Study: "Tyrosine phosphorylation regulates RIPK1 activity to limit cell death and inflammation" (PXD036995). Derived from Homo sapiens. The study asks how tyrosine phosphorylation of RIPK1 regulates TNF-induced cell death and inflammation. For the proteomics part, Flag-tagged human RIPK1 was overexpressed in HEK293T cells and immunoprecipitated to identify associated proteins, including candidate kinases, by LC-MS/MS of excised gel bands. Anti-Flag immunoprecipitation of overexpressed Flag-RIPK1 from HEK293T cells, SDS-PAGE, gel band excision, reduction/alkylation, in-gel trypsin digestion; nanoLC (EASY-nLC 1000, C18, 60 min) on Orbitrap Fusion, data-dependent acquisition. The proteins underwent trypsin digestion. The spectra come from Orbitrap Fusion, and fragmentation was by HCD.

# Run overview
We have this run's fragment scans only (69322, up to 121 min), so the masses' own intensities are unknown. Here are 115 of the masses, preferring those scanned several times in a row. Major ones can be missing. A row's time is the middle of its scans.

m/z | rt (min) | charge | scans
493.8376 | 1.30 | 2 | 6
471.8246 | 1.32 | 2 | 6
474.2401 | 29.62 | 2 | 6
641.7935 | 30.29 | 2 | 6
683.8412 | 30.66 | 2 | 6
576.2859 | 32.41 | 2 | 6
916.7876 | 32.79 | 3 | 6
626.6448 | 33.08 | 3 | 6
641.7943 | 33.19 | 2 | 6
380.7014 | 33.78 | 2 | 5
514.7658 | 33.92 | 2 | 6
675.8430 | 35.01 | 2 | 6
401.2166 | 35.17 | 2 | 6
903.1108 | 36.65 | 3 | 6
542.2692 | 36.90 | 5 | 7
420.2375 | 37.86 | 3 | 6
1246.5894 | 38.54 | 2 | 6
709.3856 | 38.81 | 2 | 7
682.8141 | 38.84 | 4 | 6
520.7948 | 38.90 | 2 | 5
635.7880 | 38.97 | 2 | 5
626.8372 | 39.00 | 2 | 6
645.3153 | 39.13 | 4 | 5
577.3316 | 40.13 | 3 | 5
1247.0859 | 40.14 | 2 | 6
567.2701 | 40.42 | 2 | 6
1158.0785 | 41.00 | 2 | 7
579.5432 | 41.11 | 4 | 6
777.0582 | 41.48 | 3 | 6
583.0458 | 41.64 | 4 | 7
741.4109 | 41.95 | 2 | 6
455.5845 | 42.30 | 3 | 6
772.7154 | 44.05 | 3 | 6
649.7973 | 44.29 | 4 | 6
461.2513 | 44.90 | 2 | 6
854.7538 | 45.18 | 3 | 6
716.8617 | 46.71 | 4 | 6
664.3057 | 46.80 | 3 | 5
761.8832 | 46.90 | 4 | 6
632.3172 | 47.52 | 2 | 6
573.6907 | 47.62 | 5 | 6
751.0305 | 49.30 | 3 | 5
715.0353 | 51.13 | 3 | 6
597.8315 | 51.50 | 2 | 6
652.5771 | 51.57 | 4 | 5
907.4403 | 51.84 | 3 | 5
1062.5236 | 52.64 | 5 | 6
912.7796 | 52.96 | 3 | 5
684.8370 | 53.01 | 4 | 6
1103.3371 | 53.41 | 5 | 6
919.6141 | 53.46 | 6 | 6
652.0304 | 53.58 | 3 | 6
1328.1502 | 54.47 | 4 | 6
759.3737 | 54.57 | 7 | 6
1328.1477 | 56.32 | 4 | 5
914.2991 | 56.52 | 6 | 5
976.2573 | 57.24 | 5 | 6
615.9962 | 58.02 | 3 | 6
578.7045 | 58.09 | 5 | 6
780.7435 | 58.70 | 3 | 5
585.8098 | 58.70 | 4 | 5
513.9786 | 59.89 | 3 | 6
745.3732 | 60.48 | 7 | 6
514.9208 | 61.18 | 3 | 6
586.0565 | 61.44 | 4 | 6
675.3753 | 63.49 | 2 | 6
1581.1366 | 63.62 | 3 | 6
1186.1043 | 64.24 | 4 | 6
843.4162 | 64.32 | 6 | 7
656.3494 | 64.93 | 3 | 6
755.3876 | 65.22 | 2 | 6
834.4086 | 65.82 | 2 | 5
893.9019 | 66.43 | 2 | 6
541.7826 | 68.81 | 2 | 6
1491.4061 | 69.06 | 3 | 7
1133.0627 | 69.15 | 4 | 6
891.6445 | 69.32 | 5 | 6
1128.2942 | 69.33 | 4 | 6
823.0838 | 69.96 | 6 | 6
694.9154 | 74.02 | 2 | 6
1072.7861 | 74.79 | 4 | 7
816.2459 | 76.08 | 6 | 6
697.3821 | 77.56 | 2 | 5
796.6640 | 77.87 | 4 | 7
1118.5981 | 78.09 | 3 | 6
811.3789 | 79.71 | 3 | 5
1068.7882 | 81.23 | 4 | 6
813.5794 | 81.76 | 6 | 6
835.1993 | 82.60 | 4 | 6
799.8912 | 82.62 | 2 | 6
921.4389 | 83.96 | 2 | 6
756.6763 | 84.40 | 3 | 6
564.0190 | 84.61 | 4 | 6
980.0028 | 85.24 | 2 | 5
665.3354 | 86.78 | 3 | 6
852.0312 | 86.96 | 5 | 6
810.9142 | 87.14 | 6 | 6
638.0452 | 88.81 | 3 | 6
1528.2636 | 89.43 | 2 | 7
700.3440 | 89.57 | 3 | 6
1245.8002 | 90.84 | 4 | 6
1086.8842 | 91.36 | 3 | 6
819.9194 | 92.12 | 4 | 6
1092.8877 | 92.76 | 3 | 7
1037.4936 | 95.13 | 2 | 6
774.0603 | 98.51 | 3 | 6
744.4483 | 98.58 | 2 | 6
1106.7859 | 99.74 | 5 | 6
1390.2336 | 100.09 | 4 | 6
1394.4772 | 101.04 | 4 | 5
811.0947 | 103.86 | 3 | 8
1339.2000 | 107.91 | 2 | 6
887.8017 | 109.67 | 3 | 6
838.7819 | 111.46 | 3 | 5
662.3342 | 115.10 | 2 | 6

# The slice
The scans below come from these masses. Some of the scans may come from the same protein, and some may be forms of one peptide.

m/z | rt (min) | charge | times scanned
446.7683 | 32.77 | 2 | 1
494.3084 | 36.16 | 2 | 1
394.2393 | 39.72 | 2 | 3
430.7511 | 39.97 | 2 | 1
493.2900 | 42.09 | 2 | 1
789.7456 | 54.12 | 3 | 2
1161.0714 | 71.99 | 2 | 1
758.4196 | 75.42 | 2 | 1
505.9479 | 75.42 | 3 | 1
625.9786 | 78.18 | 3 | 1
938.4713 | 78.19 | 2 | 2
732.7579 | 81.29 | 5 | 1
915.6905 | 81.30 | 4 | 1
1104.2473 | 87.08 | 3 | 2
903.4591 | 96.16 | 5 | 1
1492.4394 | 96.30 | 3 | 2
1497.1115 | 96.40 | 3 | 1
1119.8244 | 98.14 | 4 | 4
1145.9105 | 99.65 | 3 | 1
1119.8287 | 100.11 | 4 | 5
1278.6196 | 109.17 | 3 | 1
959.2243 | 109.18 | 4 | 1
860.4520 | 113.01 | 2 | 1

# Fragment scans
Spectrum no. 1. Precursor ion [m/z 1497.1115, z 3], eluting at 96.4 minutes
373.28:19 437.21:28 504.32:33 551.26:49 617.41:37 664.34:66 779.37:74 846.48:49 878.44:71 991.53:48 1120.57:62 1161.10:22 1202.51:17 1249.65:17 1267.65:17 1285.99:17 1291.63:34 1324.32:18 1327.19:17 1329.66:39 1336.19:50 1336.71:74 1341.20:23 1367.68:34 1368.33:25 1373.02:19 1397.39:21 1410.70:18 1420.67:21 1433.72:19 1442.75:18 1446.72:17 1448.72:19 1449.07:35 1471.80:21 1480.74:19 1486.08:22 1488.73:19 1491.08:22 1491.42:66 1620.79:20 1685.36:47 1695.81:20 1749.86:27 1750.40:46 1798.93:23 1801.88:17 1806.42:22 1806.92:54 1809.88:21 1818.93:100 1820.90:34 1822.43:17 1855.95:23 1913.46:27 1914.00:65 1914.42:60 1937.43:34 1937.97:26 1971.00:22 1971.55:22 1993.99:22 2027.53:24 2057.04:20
Top candidate: LGEHNIDVLEGNEQFINAAK(me)IITHPNFNGNTLDNDIMLIK
P(correct): 0.35
Runners-up: none
Source protein: Trypsin (P00761, Sus scrofa), a common contaminant, if the peptide is right
Identified fragments: 373.28: y(3); 437.21: b(4); 504.32: y(4); 551.26: b(5); 617.41: y(5); 664.34: b(6); 779.37: b(7); 846.48: y(7); 878.44: b(8); 991.53: b(9); 1120.57: b(10); 1267.65: b(23)(2+); 1291.63: b(12); 1327.19: b(24)-H2O(2+); 1329.66: y(12)-NH3; 1336.19: b(24)(2+); 1341.20: y(24)(2+); 1397.39: y(37)(3+); 1420.67: b(13); 1442.75: y(13)-H2O; 1491.08: precursor-H2O(3+); 1491.42: precursor-NH3(3+); 1685.36: y(30)(2+); 1695.81: b(15); 1749.86: y(31)(2+); 1801.88: y(16)-NH3; 1806.42: y(32)(2+); 1806.92: y(32)(2+) M+1; 1818.93: y(16); 1822.43: b(33)(2+); 1855.95: y(33)(2+); 1913.46: y(34)(2+); 1937.97: y(17)-H2O; 1993.99: b(18); 2057.04: y(18)

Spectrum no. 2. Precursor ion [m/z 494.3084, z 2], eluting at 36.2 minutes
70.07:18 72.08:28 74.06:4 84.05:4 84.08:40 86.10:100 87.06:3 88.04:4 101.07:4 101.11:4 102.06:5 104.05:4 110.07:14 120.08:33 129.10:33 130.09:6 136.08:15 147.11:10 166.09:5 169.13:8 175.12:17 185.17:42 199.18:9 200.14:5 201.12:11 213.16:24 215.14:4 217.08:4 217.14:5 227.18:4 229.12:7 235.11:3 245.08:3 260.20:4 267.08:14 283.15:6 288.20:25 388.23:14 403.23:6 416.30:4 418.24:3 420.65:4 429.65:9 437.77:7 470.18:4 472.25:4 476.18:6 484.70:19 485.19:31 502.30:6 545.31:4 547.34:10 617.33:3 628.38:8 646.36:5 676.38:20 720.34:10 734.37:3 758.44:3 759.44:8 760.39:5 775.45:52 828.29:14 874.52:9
Top candidate: IVVEMIKR
P(correct): 0.98
Runners-up: none
Source protein: Exportin-5 (XPO5, Q9HAV4)
Identified fragments: 72.08: immonium V; 84.05: immonium E-H2O; 84.08: immonium K-NH3; 86.10: immonium L/I; 101.11: immonium K; 102.06: immonium E; 104.05: immonium M; 175.12: y(1); 185.17: a(2); 201.12: internal VE-CO; 213.16: b(2); 229.12: internal VE; 388.23: y(6)(2+); 416.30: y(3); 437.77: y(7)(2+); 547.34: y(4); 676.38: y(5); 775.45: y(6); 874.52: y(7)

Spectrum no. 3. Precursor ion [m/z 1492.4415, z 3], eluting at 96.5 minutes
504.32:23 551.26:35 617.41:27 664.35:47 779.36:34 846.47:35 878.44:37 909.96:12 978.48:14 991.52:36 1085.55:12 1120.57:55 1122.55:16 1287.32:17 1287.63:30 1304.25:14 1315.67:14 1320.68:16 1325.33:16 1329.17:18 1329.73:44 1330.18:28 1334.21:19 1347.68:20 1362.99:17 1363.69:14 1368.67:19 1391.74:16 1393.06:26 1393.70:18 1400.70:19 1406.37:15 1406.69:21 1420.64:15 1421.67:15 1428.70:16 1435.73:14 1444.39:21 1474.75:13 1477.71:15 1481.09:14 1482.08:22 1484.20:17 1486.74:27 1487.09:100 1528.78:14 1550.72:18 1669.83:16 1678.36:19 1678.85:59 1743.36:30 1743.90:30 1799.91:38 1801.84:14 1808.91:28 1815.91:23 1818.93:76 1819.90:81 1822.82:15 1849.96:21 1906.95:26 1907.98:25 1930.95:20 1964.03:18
Top candidate: LGEHNIDVLEGNEQFINAAKIITHPNFNGNTLDNDIMLIK
P(correct): 0.90
Runners-up: none
Source protein: Trypsin (P00761, Sus scrofa), a common contaminant
Identified fragments: 504.32: y(4); 551.26: b(5); 617.41: y(5); 664.35: b(6); 779.36: b(7); 846.47: y(7); 878.44: b(8); 909.96: y(16)(2+); 978.48: y(17)(2+); 991.52: b(9); 1085.55: y(19)(2+); 1120.57: b(10); 1320.68: b(24)-NH3(2+); 1329.17: b(24)(2+); 1334.21: y(24)(2+); 1435.73: y(38)(3+); 1486.74: precursor-NH3(3+); 1487.09: precursor-NH3(3+) M+1; 1669.83: y(30)-NH3(2+); 1678.36: y(30)(2+); 1678.85: y(30)(2+) M+1; 1808.91: b(16); 1818.93: y(16)

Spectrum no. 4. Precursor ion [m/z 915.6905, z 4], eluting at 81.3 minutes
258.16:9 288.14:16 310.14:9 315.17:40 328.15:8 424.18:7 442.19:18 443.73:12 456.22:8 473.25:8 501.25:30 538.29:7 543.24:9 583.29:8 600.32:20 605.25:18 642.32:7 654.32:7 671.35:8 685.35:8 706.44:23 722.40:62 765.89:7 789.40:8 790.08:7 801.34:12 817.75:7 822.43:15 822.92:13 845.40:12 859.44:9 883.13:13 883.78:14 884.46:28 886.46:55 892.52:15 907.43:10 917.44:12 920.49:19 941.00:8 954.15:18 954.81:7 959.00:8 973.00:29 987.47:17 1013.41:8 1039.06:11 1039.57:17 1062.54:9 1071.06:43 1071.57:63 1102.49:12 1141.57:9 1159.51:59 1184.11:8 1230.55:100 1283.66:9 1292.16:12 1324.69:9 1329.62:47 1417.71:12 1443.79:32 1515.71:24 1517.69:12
Top candidate: SPTEQEEPDPANLEVDHDFFQDKVWPHLALR
P(correct): 0.60
Runners-up: none
Source protein: FAD-dependent oxidoreductase domain-containing protein 1 (FOXRED1, Q96CU9), if the peptide is right
Identified fragments: 543.24: b(5); 706.44: y(6); 801.34: b(7); 883.13: y(22)(3+); 886.46: y(14)(2+); 892.52: y(7); 1013.41: b(9); 1517.69: b(26)-NH3(2+)
Likely co-fragmented peptide: SNIWVAGDAAC(cam)FYDIK (2+, m/z 915.43): 315.17: b(3); 501.25: b(4); 600.32: b(5); 845.40: y(6); 987.47: y(8); 1102.49: y(9); 1159.51: y(10); 1230.55: y(11); 1329.62: y(12); 1515.71: y(13)

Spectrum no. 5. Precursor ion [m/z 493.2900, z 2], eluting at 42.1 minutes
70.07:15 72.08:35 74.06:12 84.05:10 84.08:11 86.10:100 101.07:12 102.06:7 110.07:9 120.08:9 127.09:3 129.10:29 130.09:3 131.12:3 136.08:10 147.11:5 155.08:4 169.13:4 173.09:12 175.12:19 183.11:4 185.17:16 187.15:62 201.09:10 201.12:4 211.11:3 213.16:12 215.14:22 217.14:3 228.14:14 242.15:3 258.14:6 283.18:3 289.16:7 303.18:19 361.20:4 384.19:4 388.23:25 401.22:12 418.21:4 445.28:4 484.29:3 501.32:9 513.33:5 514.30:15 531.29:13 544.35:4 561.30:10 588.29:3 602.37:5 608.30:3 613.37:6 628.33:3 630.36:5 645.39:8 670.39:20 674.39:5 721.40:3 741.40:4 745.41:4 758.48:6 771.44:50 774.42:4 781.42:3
Top candidate: TLTGVLPER
P(correct): 0.99
Runners-up: none
Source protein: Ubiquitin-like domain-containing CTD phosphatase 1 (UBLCP1, Q8WVY7)
Identified fragments: 70.07: immonium P; 72.08: immonium V; 74.06: a(1); 84.05: immonium E-H2O; 86.10: immonium L/I; 102.06: immonium E; 175.12: y(1); 185.17: internal VL-CO; 187.15: a(2); 213.16: internal VL; 215.14: b(2); 258.14: internal TGV; 384.19: y(3)-NH3; 401.22: y(3); 484.29: precursor-H2O(2+); 514.30: y(4); 613.37: y(5); 670.39: y(6); 771.44: y(7)
Likely co-fragmented peptide: AEVKFEGDTLVNR (3+, m/z 493.26): 201.09: b(2); 289.16: y(2); 388.23: y(3); 501.32: y(4); 602.37: y(5); 774.42: y(7)

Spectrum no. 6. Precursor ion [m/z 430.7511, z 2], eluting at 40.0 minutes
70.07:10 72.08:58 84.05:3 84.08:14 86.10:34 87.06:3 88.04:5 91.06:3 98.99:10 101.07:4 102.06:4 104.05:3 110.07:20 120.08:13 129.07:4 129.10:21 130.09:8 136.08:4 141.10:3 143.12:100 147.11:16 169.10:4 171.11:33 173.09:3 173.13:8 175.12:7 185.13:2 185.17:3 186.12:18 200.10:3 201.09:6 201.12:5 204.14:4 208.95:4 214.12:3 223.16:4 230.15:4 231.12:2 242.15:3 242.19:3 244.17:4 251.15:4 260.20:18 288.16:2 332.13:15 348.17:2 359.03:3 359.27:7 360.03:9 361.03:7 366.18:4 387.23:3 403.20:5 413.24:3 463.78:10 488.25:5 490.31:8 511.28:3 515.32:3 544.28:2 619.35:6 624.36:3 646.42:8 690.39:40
Top candidate: AVAEMVLK
P(correct): 0.99
Runners-up: none
Source protein: FAD-dependent oxidoreductase domain-containing protein 1 (FOXRED1, Q96CU9)
Identified fragments: 72.08: immonium V; 84.05: immonium E-H2O; 84.08: immonium K-NH3; 86.10: immonium L/I; 102.06: immonium E; 104.05: immonium M; 129.10: y(1)-H2O; 130.09: y(1)-NH3; 143.12: a(2); 147.11: y(1); 171.11: b(2); 173.09: internal AE-CO; 201.09: internal AE; 231.12: internal MV; 242.15: b(3); 242.19: y(2)-H2O; 260.20: y(2); 332.13: internal AEM; 359.27: y(3); 490.31: y(4); 619.35: y(5); 690.39: y(6)

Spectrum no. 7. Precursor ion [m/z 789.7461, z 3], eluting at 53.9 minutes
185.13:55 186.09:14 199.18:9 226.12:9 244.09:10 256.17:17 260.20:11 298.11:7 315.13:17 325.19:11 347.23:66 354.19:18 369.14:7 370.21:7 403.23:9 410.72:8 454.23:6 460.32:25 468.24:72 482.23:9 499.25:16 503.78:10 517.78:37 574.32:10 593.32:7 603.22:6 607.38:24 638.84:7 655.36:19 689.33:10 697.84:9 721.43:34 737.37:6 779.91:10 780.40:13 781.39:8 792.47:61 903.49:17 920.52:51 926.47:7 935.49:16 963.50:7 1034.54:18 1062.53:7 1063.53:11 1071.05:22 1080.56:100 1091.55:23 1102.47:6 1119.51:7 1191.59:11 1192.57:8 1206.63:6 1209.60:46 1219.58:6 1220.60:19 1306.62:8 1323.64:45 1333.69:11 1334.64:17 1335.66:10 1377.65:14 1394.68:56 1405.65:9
Top candidate: RLGEHNIDVLEGNEQFINAAK
P(correct): 0.90
Runners-up: none
Source protein: Trypsin (P00761, Sus scrofa), a common contaminant
Identified fragments: 354.19: b(6)(2+); 370.21: internal INAA; 403.23: y(4); 410.72: b(7)(2+); 468.24: b(8)(2+); 517.78: b(9)(2+); 574.32: b(10)(2+); 593.32: b(5); 638.84: b(11)(2+); 935.49: b(8); 1034.54: b(9); 1091.55: y(10); 1220.60: y(11); 1333.69: b(12)

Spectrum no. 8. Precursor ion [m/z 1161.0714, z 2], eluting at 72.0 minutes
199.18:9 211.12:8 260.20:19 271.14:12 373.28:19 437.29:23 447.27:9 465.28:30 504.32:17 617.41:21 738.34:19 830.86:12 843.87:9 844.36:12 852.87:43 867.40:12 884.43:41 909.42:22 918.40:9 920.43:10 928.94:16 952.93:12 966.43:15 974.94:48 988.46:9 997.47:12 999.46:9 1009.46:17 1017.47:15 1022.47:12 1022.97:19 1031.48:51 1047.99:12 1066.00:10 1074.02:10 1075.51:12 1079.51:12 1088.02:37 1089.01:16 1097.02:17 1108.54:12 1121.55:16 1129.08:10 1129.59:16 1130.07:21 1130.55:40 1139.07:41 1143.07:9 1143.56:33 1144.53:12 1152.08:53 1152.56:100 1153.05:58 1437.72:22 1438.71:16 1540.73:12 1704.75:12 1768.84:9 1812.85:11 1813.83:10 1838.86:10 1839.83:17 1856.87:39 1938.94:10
Top candidate: IITHPNFNGNTLDNDIMLIK with a calcium ion in place of two protons (+37.947 Da) (unlocalised)
P(correct): 0.90
Runners-up: none
Source protein: Trypsin (P00761, Sus scrofa), a common contaminant
Identified fragments: 199.18: a(2); 260.20: y(2); 373.28: y(3); 437.29: a(4); 447.27: b(4)-H2O; 465.28: b(4); 504.32: y(4); 617.41: y(5); 738.34: b(13)(2+); 843.87: b(15)-H2O(2+); 844.36: b(15)-NH3(2+); 852.87: b(15)(2+); 909.42: b(16)(2+); 920.43: y(16)-NH3(2+); 928.94: y(16)(2+); 966.43: b(17)-NH3(2+); 974.94: b(17)(2+); 988.46: y(17)-H2O(2+); 997.47: y(17)(2+); 999.46: y(8); 1022.47: b(18)-H2O(2+); 1022.97: b(18)-NH3(2+); 1031.48: b(18)(2+); 1047.99: y(18)(2+); 1079.51: b(19)-NH3(2+); 1088.02: b(19)(2+); 1152.08: precursor-H2O(2+); 1152.56: precursor-NH3(2+); 1704.75: b(15); 1838.86: y(16)-H2O; 1839.83: y(16)-NH3; 1856.87: y(16)

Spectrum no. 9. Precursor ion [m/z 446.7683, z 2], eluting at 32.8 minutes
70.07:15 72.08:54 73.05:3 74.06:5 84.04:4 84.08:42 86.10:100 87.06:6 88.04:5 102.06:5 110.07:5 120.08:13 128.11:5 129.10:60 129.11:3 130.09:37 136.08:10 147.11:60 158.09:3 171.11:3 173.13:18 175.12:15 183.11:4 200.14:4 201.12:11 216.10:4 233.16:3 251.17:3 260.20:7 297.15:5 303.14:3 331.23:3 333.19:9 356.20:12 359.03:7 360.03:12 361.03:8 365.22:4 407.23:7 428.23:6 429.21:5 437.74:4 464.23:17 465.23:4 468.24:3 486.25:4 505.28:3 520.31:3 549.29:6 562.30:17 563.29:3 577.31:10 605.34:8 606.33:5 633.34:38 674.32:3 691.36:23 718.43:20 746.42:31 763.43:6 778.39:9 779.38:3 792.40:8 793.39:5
Top candidate: YRLEALK
P(correct): 0.80
Runners-up: none
Source protein: Exportin-5 (XPO5, Q9HAV4), if the peptide is right
Identified fragments: 84.04: immonium E-H2O; 84.08: immonium K-NH3; 86.10: immonium L/I; 102.06: immonium E; 129.10: y(1)-H2O; 129.11: immonium R; 130.09: y(1)-NH3; 136.08: immonium Y; 147.11: y(1); 260.20: y(2); 303.14: b(2)-NH3; 331.23: y(3); 562.30: b(4); 605.34: a(5); 633.34: b(5); 718.43: a(6); 746.42: b(6)

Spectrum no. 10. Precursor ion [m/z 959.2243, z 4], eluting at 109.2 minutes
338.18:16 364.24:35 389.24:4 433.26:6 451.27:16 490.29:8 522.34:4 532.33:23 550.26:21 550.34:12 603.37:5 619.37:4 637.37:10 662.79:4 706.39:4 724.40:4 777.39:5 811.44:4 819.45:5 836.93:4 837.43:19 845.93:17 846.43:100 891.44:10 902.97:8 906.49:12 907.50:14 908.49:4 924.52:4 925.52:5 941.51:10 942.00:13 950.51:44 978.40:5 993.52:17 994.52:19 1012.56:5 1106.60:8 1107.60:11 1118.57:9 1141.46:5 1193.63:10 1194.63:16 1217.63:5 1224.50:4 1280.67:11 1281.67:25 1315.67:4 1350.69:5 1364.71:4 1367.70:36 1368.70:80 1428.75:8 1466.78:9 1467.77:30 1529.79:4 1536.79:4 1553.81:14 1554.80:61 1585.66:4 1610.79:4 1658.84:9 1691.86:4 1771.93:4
Top candidate: AGPSM(ox)QQDFYTVEDLATQLLSSAFVNLNNIPDYR
P(correct): 0.90
Runners-up: none
Source protein: Exportin-5 (XPO5, Q9HAV4)
Identified fragments: 338.18: y(2); 550.26: y(4); 777.39: y(6); 891.44: y(7); 978.40: b(9); 1118.57: y(9); 1141.46: b(10); 1217.63: y(10); 1224.50: b(11)-H2O; 1364.71: y(11); 1428.75: y(25)(2+); 1585.66: b(14)

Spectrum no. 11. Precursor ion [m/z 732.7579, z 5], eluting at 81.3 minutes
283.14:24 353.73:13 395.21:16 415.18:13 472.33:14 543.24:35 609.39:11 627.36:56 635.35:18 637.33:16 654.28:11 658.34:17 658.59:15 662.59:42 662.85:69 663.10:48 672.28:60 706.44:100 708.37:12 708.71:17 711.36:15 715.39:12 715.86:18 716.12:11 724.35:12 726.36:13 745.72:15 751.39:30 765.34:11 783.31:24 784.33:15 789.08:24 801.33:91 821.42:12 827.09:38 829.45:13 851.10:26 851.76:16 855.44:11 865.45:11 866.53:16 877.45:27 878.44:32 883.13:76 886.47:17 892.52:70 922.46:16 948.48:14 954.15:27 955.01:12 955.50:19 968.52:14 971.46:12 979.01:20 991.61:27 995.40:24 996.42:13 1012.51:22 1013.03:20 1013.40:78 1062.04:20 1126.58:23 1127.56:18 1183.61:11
Top candidate: SPTEQEEPDPANLEVDHDFFQDKVWPHLALR
P(correct): 0.99
Runners-up: none
Source protein: FAD-dependent oxidoreductase domain-containing protein 1 (FOXRED1, Q96CU9)
Identified fragments: 283.14: internal PAN; 353.73: y(6)(2+); 415.18: b(4); 472.33: y(4); 543.24: b(5); 609.39: y(5); 654.28: b(6)-H2O; 672.28: b(6); 706.44: y(6); 708.37: y(17)(3+); 708.71: y(17)(3+) M+1; 751.39: y(18)(3+); 783.31: b(7)-H2O; 789.08: y(19)(3+); 801.33: b(7); 827.09: y(20)(3+); 877.45: y(14)-H2O(2+); 883.13: y(22)(3+); 886.47: y(14)(2+); 892.52: y(7); 955.01: y(15)(2+); 991.61: y(8); 995.40: b(9)-H2O; 1012.51: y(16)(2+); 1013.40: b(9); 1062.04: y(17)(2+); 1126.58: y(18)(2+)

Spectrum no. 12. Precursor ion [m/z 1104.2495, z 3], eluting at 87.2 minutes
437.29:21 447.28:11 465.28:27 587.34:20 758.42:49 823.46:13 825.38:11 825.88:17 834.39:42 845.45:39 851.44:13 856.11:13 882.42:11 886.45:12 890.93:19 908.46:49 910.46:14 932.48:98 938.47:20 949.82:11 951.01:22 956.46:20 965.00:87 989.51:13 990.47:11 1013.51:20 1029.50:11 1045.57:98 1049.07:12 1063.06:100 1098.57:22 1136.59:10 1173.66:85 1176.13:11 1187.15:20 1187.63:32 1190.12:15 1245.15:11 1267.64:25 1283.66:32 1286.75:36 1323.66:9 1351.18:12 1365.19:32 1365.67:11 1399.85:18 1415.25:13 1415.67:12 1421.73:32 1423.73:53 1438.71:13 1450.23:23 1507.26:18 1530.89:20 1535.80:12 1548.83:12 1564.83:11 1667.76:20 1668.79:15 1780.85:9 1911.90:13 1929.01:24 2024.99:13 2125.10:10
Top candidate: IITHPNFN(deam)GNTLDNDIMLIKLSSPATLNSR
P(correct): 0.80
Runners-up: none
Source protein: Trypsin (P00761, Sus scrofa), a common contaminant, if the peptide is right
Identified fragments: 437.29: a(4); 447.28: b(4)-H2O; 465.28: b(4); 587.34: y(11)(2+); 758.42: y(7); 823.46: b(7); 825.38: b(15)-H2O(2+); 825.88: b(15)-NH3(2+); 834.39: b(15)(2+); 845.45: y(8); 882.42: b(16)-NH3(2+); 890.93: b(16)(2+); 932.48: y(9); 938.47: b(8); 956.46: b(17)(2+); 1045.57: y(10); 1098.57: precursor-NH3(3+); 1173.66: y(11); 1187.15: y(22)(2+); 1190.12: b(21)(2+); 1286.75: y(12); 1323.66: b(12); 1399.85: y(13); 1423.73: y(26)(2+); 1438.71: b(13); 1530.89: y(14); 1667.76: b(15); 1780.85: b(16); 1911.90: b(17); 2024.99: b(18)

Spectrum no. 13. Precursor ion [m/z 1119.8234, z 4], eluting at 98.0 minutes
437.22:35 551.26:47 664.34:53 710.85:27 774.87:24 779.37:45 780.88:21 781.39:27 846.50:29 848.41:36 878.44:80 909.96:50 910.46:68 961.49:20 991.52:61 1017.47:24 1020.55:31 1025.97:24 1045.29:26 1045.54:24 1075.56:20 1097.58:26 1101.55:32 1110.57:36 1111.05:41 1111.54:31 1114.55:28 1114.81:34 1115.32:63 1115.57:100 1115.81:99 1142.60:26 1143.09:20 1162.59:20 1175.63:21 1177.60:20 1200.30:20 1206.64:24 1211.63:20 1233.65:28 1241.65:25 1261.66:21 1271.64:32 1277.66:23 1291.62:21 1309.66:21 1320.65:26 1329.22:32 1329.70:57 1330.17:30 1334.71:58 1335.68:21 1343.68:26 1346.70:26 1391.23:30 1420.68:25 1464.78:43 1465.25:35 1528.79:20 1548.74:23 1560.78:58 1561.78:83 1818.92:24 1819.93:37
Against scan 3, this peptide measures about 0.96 Da heavier. Shared peaks include that scan's b(5), b(6), b(7), b(8) and b(9). Shifted by that mass, divided by the ion's charge: scan 3's y(16)(2+) to 910.46, y(24)(2+) to 1334.71.
Top candidate: LGEHNIDVLEGNEQFINAAKIITHPNFN(deam)GNTLDNDIMLIK
P(correct): 0.60
Runners-up: LGEHNIDVLEGNEQFINAAKIITHPN(deam)FNGNTLDNDIMLIK, 0.20
Too few site-determining ions to place the modification firmly.
Source protein: Trypsin (P00761, Sus scrofa), a common contaminant, if the peptide is right
Identified fragments under the best match: 437.22: b(4); 551.26: b(5); 664.34: b(6); 710.85: b(13)(2+); 774.87: b(14)(2+); 779.37: b(7); 848.41: b(15)(2+); 878.44: b(8); 910.46: y(16)(2+); 961.49: y(8); 991.52: b(9); 1115.32: precursor-H2O(4+); 1115.57: precursor-NH3(4+); 1115.81: precursor-NH3(4+) M+1; 1142.60: y(20)(2+); 1162.59: y(31)(3+); 1175.63: y(10); 1177.60: b(11); 1200.30: y(32)(3+); 1206.64: y(21)(2+); 1233.65: y(22)-NH3(2+); 1271.64: y(34)(3+); 1277.66: y(23)(2+); 1291.62: b(12); 1320.65: b(24)-NH3(2+); 1329.70: y(12)-NH3; 1334.71: y(24)(2+); 1346.70: y(12); 1391.23: y(25)(2+); 1420.68: b(13); 1464.78: y(26)(2+); 1528.79: y(27)(2+); 1548.74: b(14)

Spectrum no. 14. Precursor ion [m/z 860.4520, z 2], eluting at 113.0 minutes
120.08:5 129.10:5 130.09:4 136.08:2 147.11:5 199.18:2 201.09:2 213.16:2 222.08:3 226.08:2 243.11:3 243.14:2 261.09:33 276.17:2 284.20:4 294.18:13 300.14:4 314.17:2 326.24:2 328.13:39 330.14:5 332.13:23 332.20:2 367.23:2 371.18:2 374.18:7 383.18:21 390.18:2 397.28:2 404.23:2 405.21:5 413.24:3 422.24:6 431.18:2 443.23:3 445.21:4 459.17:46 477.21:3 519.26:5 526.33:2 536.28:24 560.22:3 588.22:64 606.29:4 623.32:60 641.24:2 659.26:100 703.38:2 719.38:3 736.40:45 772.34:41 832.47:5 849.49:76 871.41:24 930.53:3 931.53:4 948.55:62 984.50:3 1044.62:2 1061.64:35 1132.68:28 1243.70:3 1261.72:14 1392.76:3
Top candidate: C(pyrocam)ALMEALVLISNQFK
P(correct): 0.70
Runners-up: none
Source protein: Exportin-5 (XPO5, Q9HAV4), if the peptide is right
Identified fragments: 120.08: immonium F; 129.10: y(1)-H2O; 130.09: y(1)-NH3; 147.11: y(1); 201.09: internal EA; 213.16: internal LV; 243.11: internal NQ; 261.09: internal ME; 276.17: y(2)-H2O; 284.20: internal ALV; 294.18: y(2); 300.14: a(3); 314.17: internal EAL; 328.13: b(3); 330.14: internal SNQ; 332.13: internal MEA; 374.18: internal LME; 390.18: internal NQF; 397.28: internal ALVL; 404.23: y(3)-H2O; 405.21: y(3)-NH3; 413.24: internal EALV; 422.24: y(3); 431.18: a(4); 443.23: internal ISNQ; 445.21: internal ALME; 459.17: b(4); 477.21: internal SNQF; 519.26: y(4)-NH3; 536.28: y(4); 560.22: a(5); 588.22: b(5); 606.29: y(5)-NH3; 623.32: y(5); 641.24: b(6)-H2O; 659.26: b(6); 719.38: y(6)-NH3; 736.40: y(6); 772.34: b(7); 832.47: y(7)-NH3; 849.49: y(7); 871.41: b(8); 931.53: y(8)-NH3; 948.55: y(8); 984.50: b(9); 1044.62: y(9)-NH3; 1061.64: y(9); 1132.68: y(10); 1243.70: y(11)-H2O; 1261.72: y(11); 1392.76: y(12)

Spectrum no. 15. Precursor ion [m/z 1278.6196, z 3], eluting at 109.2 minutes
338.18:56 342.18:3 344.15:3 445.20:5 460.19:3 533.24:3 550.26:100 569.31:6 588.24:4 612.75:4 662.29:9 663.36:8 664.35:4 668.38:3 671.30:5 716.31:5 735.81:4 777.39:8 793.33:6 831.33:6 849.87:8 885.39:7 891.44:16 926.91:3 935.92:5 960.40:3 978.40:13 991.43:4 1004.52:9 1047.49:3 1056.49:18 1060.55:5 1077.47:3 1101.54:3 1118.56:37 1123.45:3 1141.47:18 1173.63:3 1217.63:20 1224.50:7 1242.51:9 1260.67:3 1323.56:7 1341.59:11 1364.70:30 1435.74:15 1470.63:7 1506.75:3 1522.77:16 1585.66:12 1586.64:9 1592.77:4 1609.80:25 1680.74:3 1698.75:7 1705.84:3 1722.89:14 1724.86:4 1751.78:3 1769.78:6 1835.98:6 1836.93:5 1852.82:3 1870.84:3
Same neutral mass as scan 10, at another charge and at about the same time. Recurring here: scan 10's b(14), y(2), y(4), y(6), y(7), y(9), y(10) and y(11).
Top candidate: AGPSM(ox)QQDFYTVEDLATQLLSSAFVNLNNIPDYR
P(correct): 0.99
Runners-up: none
Source protein: Exportin-5 (XPO5, Q9HAV4)
Identified fragments: 338.18: y(2); 342.18: internal NLN; 344.15: internal VED; 445.20: internal TVED; 460.19: b(5); 533.24: y(4)-NH3; 550.26: y(4); 588.24: b(6); 663.36: y(5); 716.31: b(7); 777.39: y(6); 831.33: b(8); 891.44: y(7); 960.40: b(9)-H2O; 978.40: b(9); 1004.52: y(8); 1077.47: b(10)-CH4SO; 1101.54: y(9)-NH3; 1118.56: y(9); 1123.45: b(10)-H2O; 1141.47: b(10); 1217.63: y(10); 1224.50: b(11)-H2O; 1242.51: b(11); 1323.56: b(12)-H2O; 1341.59: b(12); 1364.70: y(11); 1435.74: y(12); 1470.63: b(13); 1522.77: y(13); 1585.66: b(14); 1592.77: y(14)-NH3; 1609.80: y(14); 1680.74: b(15)-H2O; 1698.75: b(15); 1722.89: y(15); 1751.78: b(16)-H2O; 1769.78: b(16); 1835.98: y(16); 1852.82: b(17)-H2O; 1870.84: b(17)

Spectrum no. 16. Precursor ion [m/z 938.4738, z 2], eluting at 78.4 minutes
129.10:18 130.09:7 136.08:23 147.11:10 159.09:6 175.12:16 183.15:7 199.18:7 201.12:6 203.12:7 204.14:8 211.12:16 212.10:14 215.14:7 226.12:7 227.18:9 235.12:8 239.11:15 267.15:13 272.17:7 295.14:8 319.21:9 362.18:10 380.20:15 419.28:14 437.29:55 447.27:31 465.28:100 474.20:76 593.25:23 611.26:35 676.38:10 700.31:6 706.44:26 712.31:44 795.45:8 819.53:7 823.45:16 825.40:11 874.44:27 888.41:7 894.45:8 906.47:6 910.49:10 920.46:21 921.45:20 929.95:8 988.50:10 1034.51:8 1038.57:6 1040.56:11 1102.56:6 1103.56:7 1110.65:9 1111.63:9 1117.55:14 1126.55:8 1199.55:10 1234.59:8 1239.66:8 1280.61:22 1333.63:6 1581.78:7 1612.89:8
Top candidate: FFSTLYENC(cam)FHILGK
P(correct): 0.90
Runners-up: none
Source protein: Exportin-5 (XPO5, Q9HAV4)
Identified fragments: 129.10: y(1)-H2O; 130.09: y(1)-NH3; 136.08: immonium Y; 147.11: y(1); 204.14: y(2); 267.15: a(2); 295.14: b(2); 888.41: b(7); 929.95: precursor-NH3(2+); 988.50: y(8); 1117.55: y(9); 1280.61: y(10); 1581.78: y(13)

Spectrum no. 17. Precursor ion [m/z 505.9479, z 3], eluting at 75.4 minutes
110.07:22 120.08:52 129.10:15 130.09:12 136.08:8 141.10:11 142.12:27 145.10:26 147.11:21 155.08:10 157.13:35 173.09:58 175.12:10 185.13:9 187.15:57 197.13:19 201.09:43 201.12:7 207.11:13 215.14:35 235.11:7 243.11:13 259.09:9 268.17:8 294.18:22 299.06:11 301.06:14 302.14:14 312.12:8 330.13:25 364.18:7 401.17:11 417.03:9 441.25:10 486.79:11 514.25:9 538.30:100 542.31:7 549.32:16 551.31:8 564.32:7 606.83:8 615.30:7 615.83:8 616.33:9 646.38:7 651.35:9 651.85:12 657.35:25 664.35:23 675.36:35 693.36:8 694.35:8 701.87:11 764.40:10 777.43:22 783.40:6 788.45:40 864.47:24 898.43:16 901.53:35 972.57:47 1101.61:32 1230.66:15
Top candidate: ITAEEALLHPFFK
P(correct): 0.99
Runners-up: none
Source protein: Cell division cycle 7-related protein kinase (CDC7, O00311)
Identified fragments: 110.07: immonium H; 120.08: immonium F; 129.10: y(1)-H2O; 130.09: y(1)-NH3; 145.10: internal TA-CO; 147.11: y(1); 155.08: internal TA-H2O; 157.13: internal AL-CO; 173.09: internal TA; 185.13: internal AL; 187.15: a(2); 197.13: b(2)-H2O; 201.09: internal AE; 215.14: b(2); 259.09: internal EE; 268.17: b(3)-H2O; 294.18: y(2); 302.14: internal TAE; 312.12: internal AEE-H2O; 330.13: internal AEE; 401.17: internal AEEA; 441.25: y(3); 486.79: y(8)(2+); 538.30: y(4); 542.31: y(9)-H2O(2+); 551.31: y(9)(2+); 606.83: y(10)-H2O(2+); 615.30: b(6); 615.83: y(10)(2+); 616.33: y(10)(2+) M+1; 651.35: y(11)(2+); 651.85: y(11)(2+) M+1; 675.36: y(5); 693.36: y(12)-NH3(2+); 701.87: y(12)(2+); 788.45: y(6); 901.53: y(7); 972.57: y(8); 1101.61: y(9); 1230.66: y(10)

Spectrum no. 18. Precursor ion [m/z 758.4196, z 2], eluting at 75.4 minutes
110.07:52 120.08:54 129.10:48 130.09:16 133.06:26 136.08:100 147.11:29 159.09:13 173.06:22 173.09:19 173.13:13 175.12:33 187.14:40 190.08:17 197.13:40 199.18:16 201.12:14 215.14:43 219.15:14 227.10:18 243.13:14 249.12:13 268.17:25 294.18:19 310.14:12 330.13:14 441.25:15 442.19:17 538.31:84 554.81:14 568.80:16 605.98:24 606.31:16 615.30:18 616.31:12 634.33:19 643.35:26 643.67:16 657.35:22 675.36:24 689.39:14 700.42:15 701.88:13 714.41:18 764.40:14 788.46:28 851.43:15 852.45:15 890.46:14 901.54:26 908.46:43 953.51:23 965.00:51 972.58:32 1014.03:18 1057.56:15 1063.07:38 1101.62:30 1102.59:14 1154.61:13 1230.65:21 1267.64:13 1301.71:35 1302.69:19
Same neutral mass as scan 17, in a different charge state and at about the same time. Recurring here: scan 17's y(4), y(5), y(6), y(7), y(8), y(9), y(10) and y(12)(2+).
Top candidate: ITAEEALLHPFFK
P(correct): 0.99
Runners-up: none
Source protein: Cell division cycle 7-related protein kinase (CDC7, O00311)
Identified fragments: 110.07: immonium H; 120.08: immonium F; 129.10: y(1)-H2O; 130.09: y(1)-NH3; 147.11: y(1); 173.09: internal TA; 187.14: a(2); 197.13: b(2)-H2O; 215.14: b(2); 268.17: b(3)-H2O; 294.18: y(2); 330.13: internal AEE; 441.25: y(3); 538.31: y(4); 615.30: b(6); 675.36: y(5); 701.88: y(12)(2+); 788.46: y(6); 901.54: y(7); 972.58: y(8); 1057.56: b(10)-H2O; 1101.62: y(9); 1230.65: y(10); 1301.71: y(11)

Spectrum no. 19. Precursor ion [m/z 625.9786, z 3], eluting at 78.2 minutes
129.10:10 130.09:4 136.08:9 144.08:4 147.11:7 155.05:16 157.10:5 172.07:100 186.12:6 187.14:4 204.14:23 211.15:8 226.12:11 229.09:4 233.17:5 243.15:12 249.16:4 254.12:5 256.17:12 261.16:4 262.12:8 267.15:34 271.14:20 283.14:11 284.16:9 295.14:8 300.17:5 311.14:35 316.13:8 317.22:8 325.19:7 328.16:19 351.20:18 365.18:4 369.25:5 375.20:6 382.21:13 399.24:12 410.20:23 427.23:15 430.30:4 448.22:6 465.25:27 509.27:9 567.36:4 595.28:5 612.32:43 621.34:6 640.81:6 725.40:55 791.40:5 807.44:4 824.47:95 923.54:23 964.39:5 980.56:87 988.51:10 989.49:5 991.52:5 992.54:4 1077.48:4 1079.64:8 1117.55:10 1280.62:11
Same neutral mass as scan 16, in a different charge state and at about the same time. Recurring here: scan 16's b(2), y(1), y(2), y(8), y(9) and y(10).
Top candidate: FFSTLYENC(cam)FHILGK
P(correct): 0.90
Runners-up: none
Source protein: Exportin-5 (XPO5, Q9HAV4)
Identified fragments: 129.10: y(1)-H2O; 130.09: y(1)-NH3; 136.08: immonium Y; 147.11: y(1); 186.12: y(2)-H2O; 204.14: y(2); 267.15: a(2); 295.14: b(2); 317.22: y(3); 430.30: y(4); 567.36: y(5); 640.81: y(10)(2+); 791.40: y(13)(2+); 988.51: y(8); 1117.55: y(9); 1280.62: y(10)
Likely co-fragmented peptide: GNVGVVLFNFGK (2+, m/z 625.85): 172.07: b(2); 271.14: b(3); 328.16: b(4); 351.20: y(3); 427.23: b(5); 465.25: y(4); 612.32: y(5); 725.40: y(6); 824.47: y(7); 923.54: y(8); 980.56: y(9)

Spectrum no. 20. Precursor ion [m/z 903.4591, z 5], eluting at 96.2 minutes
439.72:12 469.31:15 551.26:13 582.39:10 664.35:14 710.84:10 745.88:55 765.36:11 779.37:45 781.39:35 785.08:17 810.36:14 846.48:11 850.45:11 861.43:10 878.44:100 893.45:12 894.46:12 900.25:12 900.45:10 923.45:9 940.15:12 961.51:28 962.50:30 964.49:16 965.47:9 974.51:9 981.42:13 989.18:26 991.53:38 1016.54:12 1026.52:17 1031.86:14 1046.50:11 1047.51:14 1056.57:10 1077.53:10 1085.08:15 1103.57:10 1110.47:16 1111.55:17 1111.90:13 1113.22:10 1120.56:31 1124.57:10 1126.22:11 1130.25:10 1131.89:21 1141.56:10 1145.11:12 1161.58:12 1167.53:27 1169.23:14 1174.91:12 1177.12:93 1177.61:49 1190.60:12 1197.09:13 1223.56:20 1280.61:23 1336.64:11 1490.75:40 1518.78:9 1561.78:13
Top candidate: unassigned

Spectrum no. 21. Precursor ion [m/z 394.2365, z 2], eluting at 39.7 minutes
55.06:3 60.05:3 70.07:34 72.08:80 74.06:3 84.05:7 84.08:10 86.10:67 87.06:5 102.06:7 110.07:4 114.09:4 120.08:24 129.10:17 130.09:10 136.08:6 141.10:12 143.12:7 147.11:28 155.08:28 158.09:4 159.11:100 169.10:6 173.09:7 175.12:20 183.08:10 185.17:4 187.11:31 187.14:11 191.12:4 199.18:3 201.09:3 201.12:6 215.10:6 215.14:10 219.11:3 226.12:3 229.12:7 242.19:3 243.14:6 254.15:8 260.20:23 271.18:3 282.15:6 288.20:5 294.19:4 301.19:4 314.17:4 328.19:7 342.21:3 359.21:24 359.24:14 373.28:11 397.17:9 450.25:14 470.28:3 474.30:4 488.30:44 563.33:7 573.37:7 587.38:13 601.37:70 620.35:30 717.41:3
Top candidate: EAVDILK
P(correct): 0.90
Runners-up: EAILVSR, 0.10
The fragments do not clearly separate these candidates.
Identified fragments under the best match: 72.08: immonium V; 84.05: immonium E-H2O; 84.08: immonium K-NH3; 86.10: immonium L/I; 102.06: a(1); 129.10: y(1)-H2O; 130.09: y(1)-NH3; 147.11: y(1); 173.09: a(2); 183.08: b(2)-H2O; 201.09: b(2); 242.19: y(2)-H2O; 260.20: y(2); 282.15: b(3)-H2O; 294.19: y(5)(2+); 328.19: internal VDI; 373.28: y(3); 397.17: b(4)-H2O; 587.38: y(5)

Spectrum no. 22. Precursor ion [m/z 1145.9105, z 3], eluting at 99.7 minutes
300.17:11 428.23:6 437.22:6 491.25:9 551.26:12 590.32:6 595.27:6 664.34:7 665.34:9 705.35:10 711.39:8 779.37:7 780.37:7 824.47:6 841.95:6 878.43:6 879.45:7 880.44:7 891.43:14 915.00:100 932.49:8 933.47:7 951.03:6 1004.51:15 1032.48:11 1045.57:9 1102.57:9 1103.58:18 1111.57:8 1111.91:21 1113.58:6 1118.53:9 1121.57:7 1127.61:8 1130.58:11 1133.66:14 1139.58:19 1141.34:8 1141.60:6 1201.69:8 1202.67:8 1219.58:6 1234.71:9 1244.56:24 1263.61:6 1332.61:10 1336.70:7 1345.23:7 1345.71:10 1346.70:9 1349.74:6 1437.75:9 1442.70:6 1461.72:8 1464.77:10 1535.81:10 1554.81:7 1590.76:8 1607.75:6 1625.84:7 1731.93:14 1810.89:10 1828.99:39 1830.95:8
Top candidate: VIGQFEC(cam)VC(cam)GLSWAPPVADDTPVLLAVQHEK
P(correct): 0.90
Runners-up: none
Source protein: WD repeat and coiled-coil-containing protein (WDCP, Q9H6R7)
Identified fragments: 595.27: internal PPVADD; 711.39: y(6); 824.47: y(7); 915.00: y(17)(2+); 933.47: b(8); 1133.66: y(10); 1234.71: y(11); 1332.61: b(12)-H2O; 1349.74: y(12); 1464.77: y(13); 1535.81: y(14); 1607.75: b(14); 1731.93: y(16); 1828.99: y(17)

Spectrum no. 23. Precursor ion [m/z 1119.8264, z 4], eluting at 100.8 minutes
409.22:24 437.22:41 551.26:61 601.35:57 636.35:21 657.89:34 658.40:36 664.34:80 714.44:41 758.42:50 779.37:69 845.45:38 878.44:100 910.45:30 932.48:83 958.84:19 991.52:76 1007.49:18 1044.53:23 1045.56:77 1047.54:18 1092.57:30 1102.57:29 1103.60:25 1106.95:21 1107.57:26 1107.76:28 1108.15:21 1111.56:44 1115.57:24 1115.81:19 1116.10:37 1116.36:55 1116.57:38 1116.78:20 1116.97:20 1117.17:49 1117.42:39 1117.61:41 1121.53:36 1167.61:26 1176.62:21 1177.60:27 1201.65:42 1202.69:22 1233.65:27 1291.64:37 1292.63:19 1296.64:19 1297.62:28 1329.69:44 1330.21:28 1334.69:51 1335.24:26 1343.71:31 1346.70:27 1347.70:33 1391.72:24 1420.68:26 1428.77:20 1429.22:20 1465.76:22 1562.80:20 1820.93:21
Top candidate: LGEHNIDVLEGNEQFINAAKIITHPNFNGNTLDN(deam)DIMLIK
P(correct): 0.45
Runners-up: LGEHNIDVLEGNEQFINAAKIITHPNFN(deam)GNTLDNDIMLIK, 0.20; LGEHNIDVLEGNEQFINAAKIITHPNFNGN(deam)TLDNDIMLIK, 0.05; LGEHNIDVLEGNEQFINAAKIITHPN(deam)FNGNTLDNDIMLIK, 0.05
Too few site-determining ions to place the modification firmly.
Source protein: Trypsin (P00761, Sus scrofa), a common contaminant, if the peptide is right
Identified fragments under the best match: 409.22: a(4); 437.22: b(4); 551.26: b(5); 636.35: a(6); 664.34: b(6); 779.37: b(7); 878.44: b(8); 910.45: y(16)(2+); 991.52: b(9); 1102.57: b(10)-H2O; 1115.57: precursor-NH3(4+); 1115.81: precursor-NH3(4+) M+1; 1176.62: y(10); 1177.60: b(11); 1233.65: y(22)-NH3(2+); 1291.64: b(12); 1329.69: y(12)-H2O; 1334.69: y(24)(2+); 1347.70: y(12); 1420.68: b(13)

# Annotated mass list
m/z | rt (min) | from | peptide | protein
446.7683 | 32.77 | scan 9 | YRLEALK (uncertain) | XPO5, if the peptide is right
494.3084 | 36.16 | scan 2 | IVVEMIKR | XPO5
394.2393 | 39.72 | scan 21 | EAVDILK | -
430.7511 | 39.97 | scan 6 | AVAEMVLK | FOXRED1
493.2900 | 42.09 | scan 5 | TLTGVLPER | UBLCP1
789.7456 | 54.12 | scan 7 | RLGEHNIDVLEGNEQFINAAK | Trypsin (P00761) of Sus scrofa, a contaminant
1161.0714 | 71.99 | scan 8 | IITHPNFNGNTLDNDIMLIK with a calcium ion in place of two protons (+37.947 Da) (unlocalised) | Trypsin (P00761) of Sus scrofa, a contaminant
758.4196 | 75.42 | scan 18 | ITAEEALLHPFFK | CDC7
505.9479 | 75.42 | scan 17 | ITAEEALLHPFFK | CDC7
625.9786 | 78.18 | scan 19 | FFSTLYENC(cam)FHILGK | XPO5
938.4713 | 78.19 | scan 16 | FFSTLYENC(cam)FHILGK | XPO5
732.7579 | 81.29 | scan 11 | SPTEQEEPDPANLEVDHDFFQDKVWPHLALR | FOXRED1
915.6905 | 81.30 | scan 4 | SPTEQEEPDPANLEVDHDFFQDKVWPHLALR (uncertain) | FOXRED1, if the peptide is right
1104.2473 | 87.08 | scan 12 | IITHPNFN(deam)GNTLDNDIMLIKLSSPATLNSR (uncertain) | Trypsin (P00761) of Sus scrofa, a contaminant, if the peptide is right
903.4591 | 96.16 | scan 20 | not assigned | -
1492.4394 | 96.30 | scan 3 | LGEHNIDVLEGNEQFINAAKIITHPNFNGNTLDNDIMLIK | Trypsin (P00761) of Sus scrofa, a contaminant
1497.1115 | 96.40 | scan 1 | LGEHNIDVLEGNEQFINAAK(me)IITHPNFNGNTLDNDIMLIK (only a guess) | Trypsin (P00761) of Sus scrofa, a contaminant, if the peptide is right
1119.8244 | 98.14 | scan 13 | LGEHNIDVLEGNEQFINAAKIITHPNFN(deam)GNTLDNDIMLIK (uncertain) | Trypsin (P00761) of Sus scrofa, a contaminant, if the peptide is right
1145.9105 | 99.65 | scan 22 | VIGQFEC(cam)VC(cam)GLSWAPPVADDTPVLLAVQHEK | WDCP
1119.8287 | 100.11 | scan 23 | LGEHNIDVLEGNEQFINAAKIITHPNFNGNTLDN(deam)DIMLIK (only a guess) | Trypsin (P00761) of Sus scrofa, a contaminant, if the peptide is right
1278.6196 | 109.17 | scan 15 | AGPSM(ox)QQDFYTVEDLATQLLSSAFVNLNNIPDYR | XPO5
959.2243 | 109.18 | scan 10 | AGPSM(ox)QQDFYTVEDLATQLLSSAFVNLNNIPDYR | XPO5
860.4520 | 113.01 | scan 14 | C(pyrocam)ALMEALVLISNQFK (uncertain) | XPO5, if the peptide is right

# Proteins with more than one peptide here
- Scans 2, 10, 15, 16 and 19: 3 peptides of Exportin-5 (XPO5, Q9HAV4). These scans cover residues 119-126 and 839-887 of its 1204 residues. Scans 9 and 14 may belong here too.
- Scans 3, 7 and 8: 3 peptides of Trypsin (P00761, Sus scrofa), a common contaminant. These scans cover residues 57-97 of its 231 residues. Scans 1, 12, 13 and 23 may belong here too.
- Scans 6 and 11: 2 peptides of FAD-dependent oxidoreductase domain-containing protein 1 (FOXRED1, Q96CU9). These scans cover residues 364-394 and 451-458 of its 486 residues. Scan 4 may belong here too.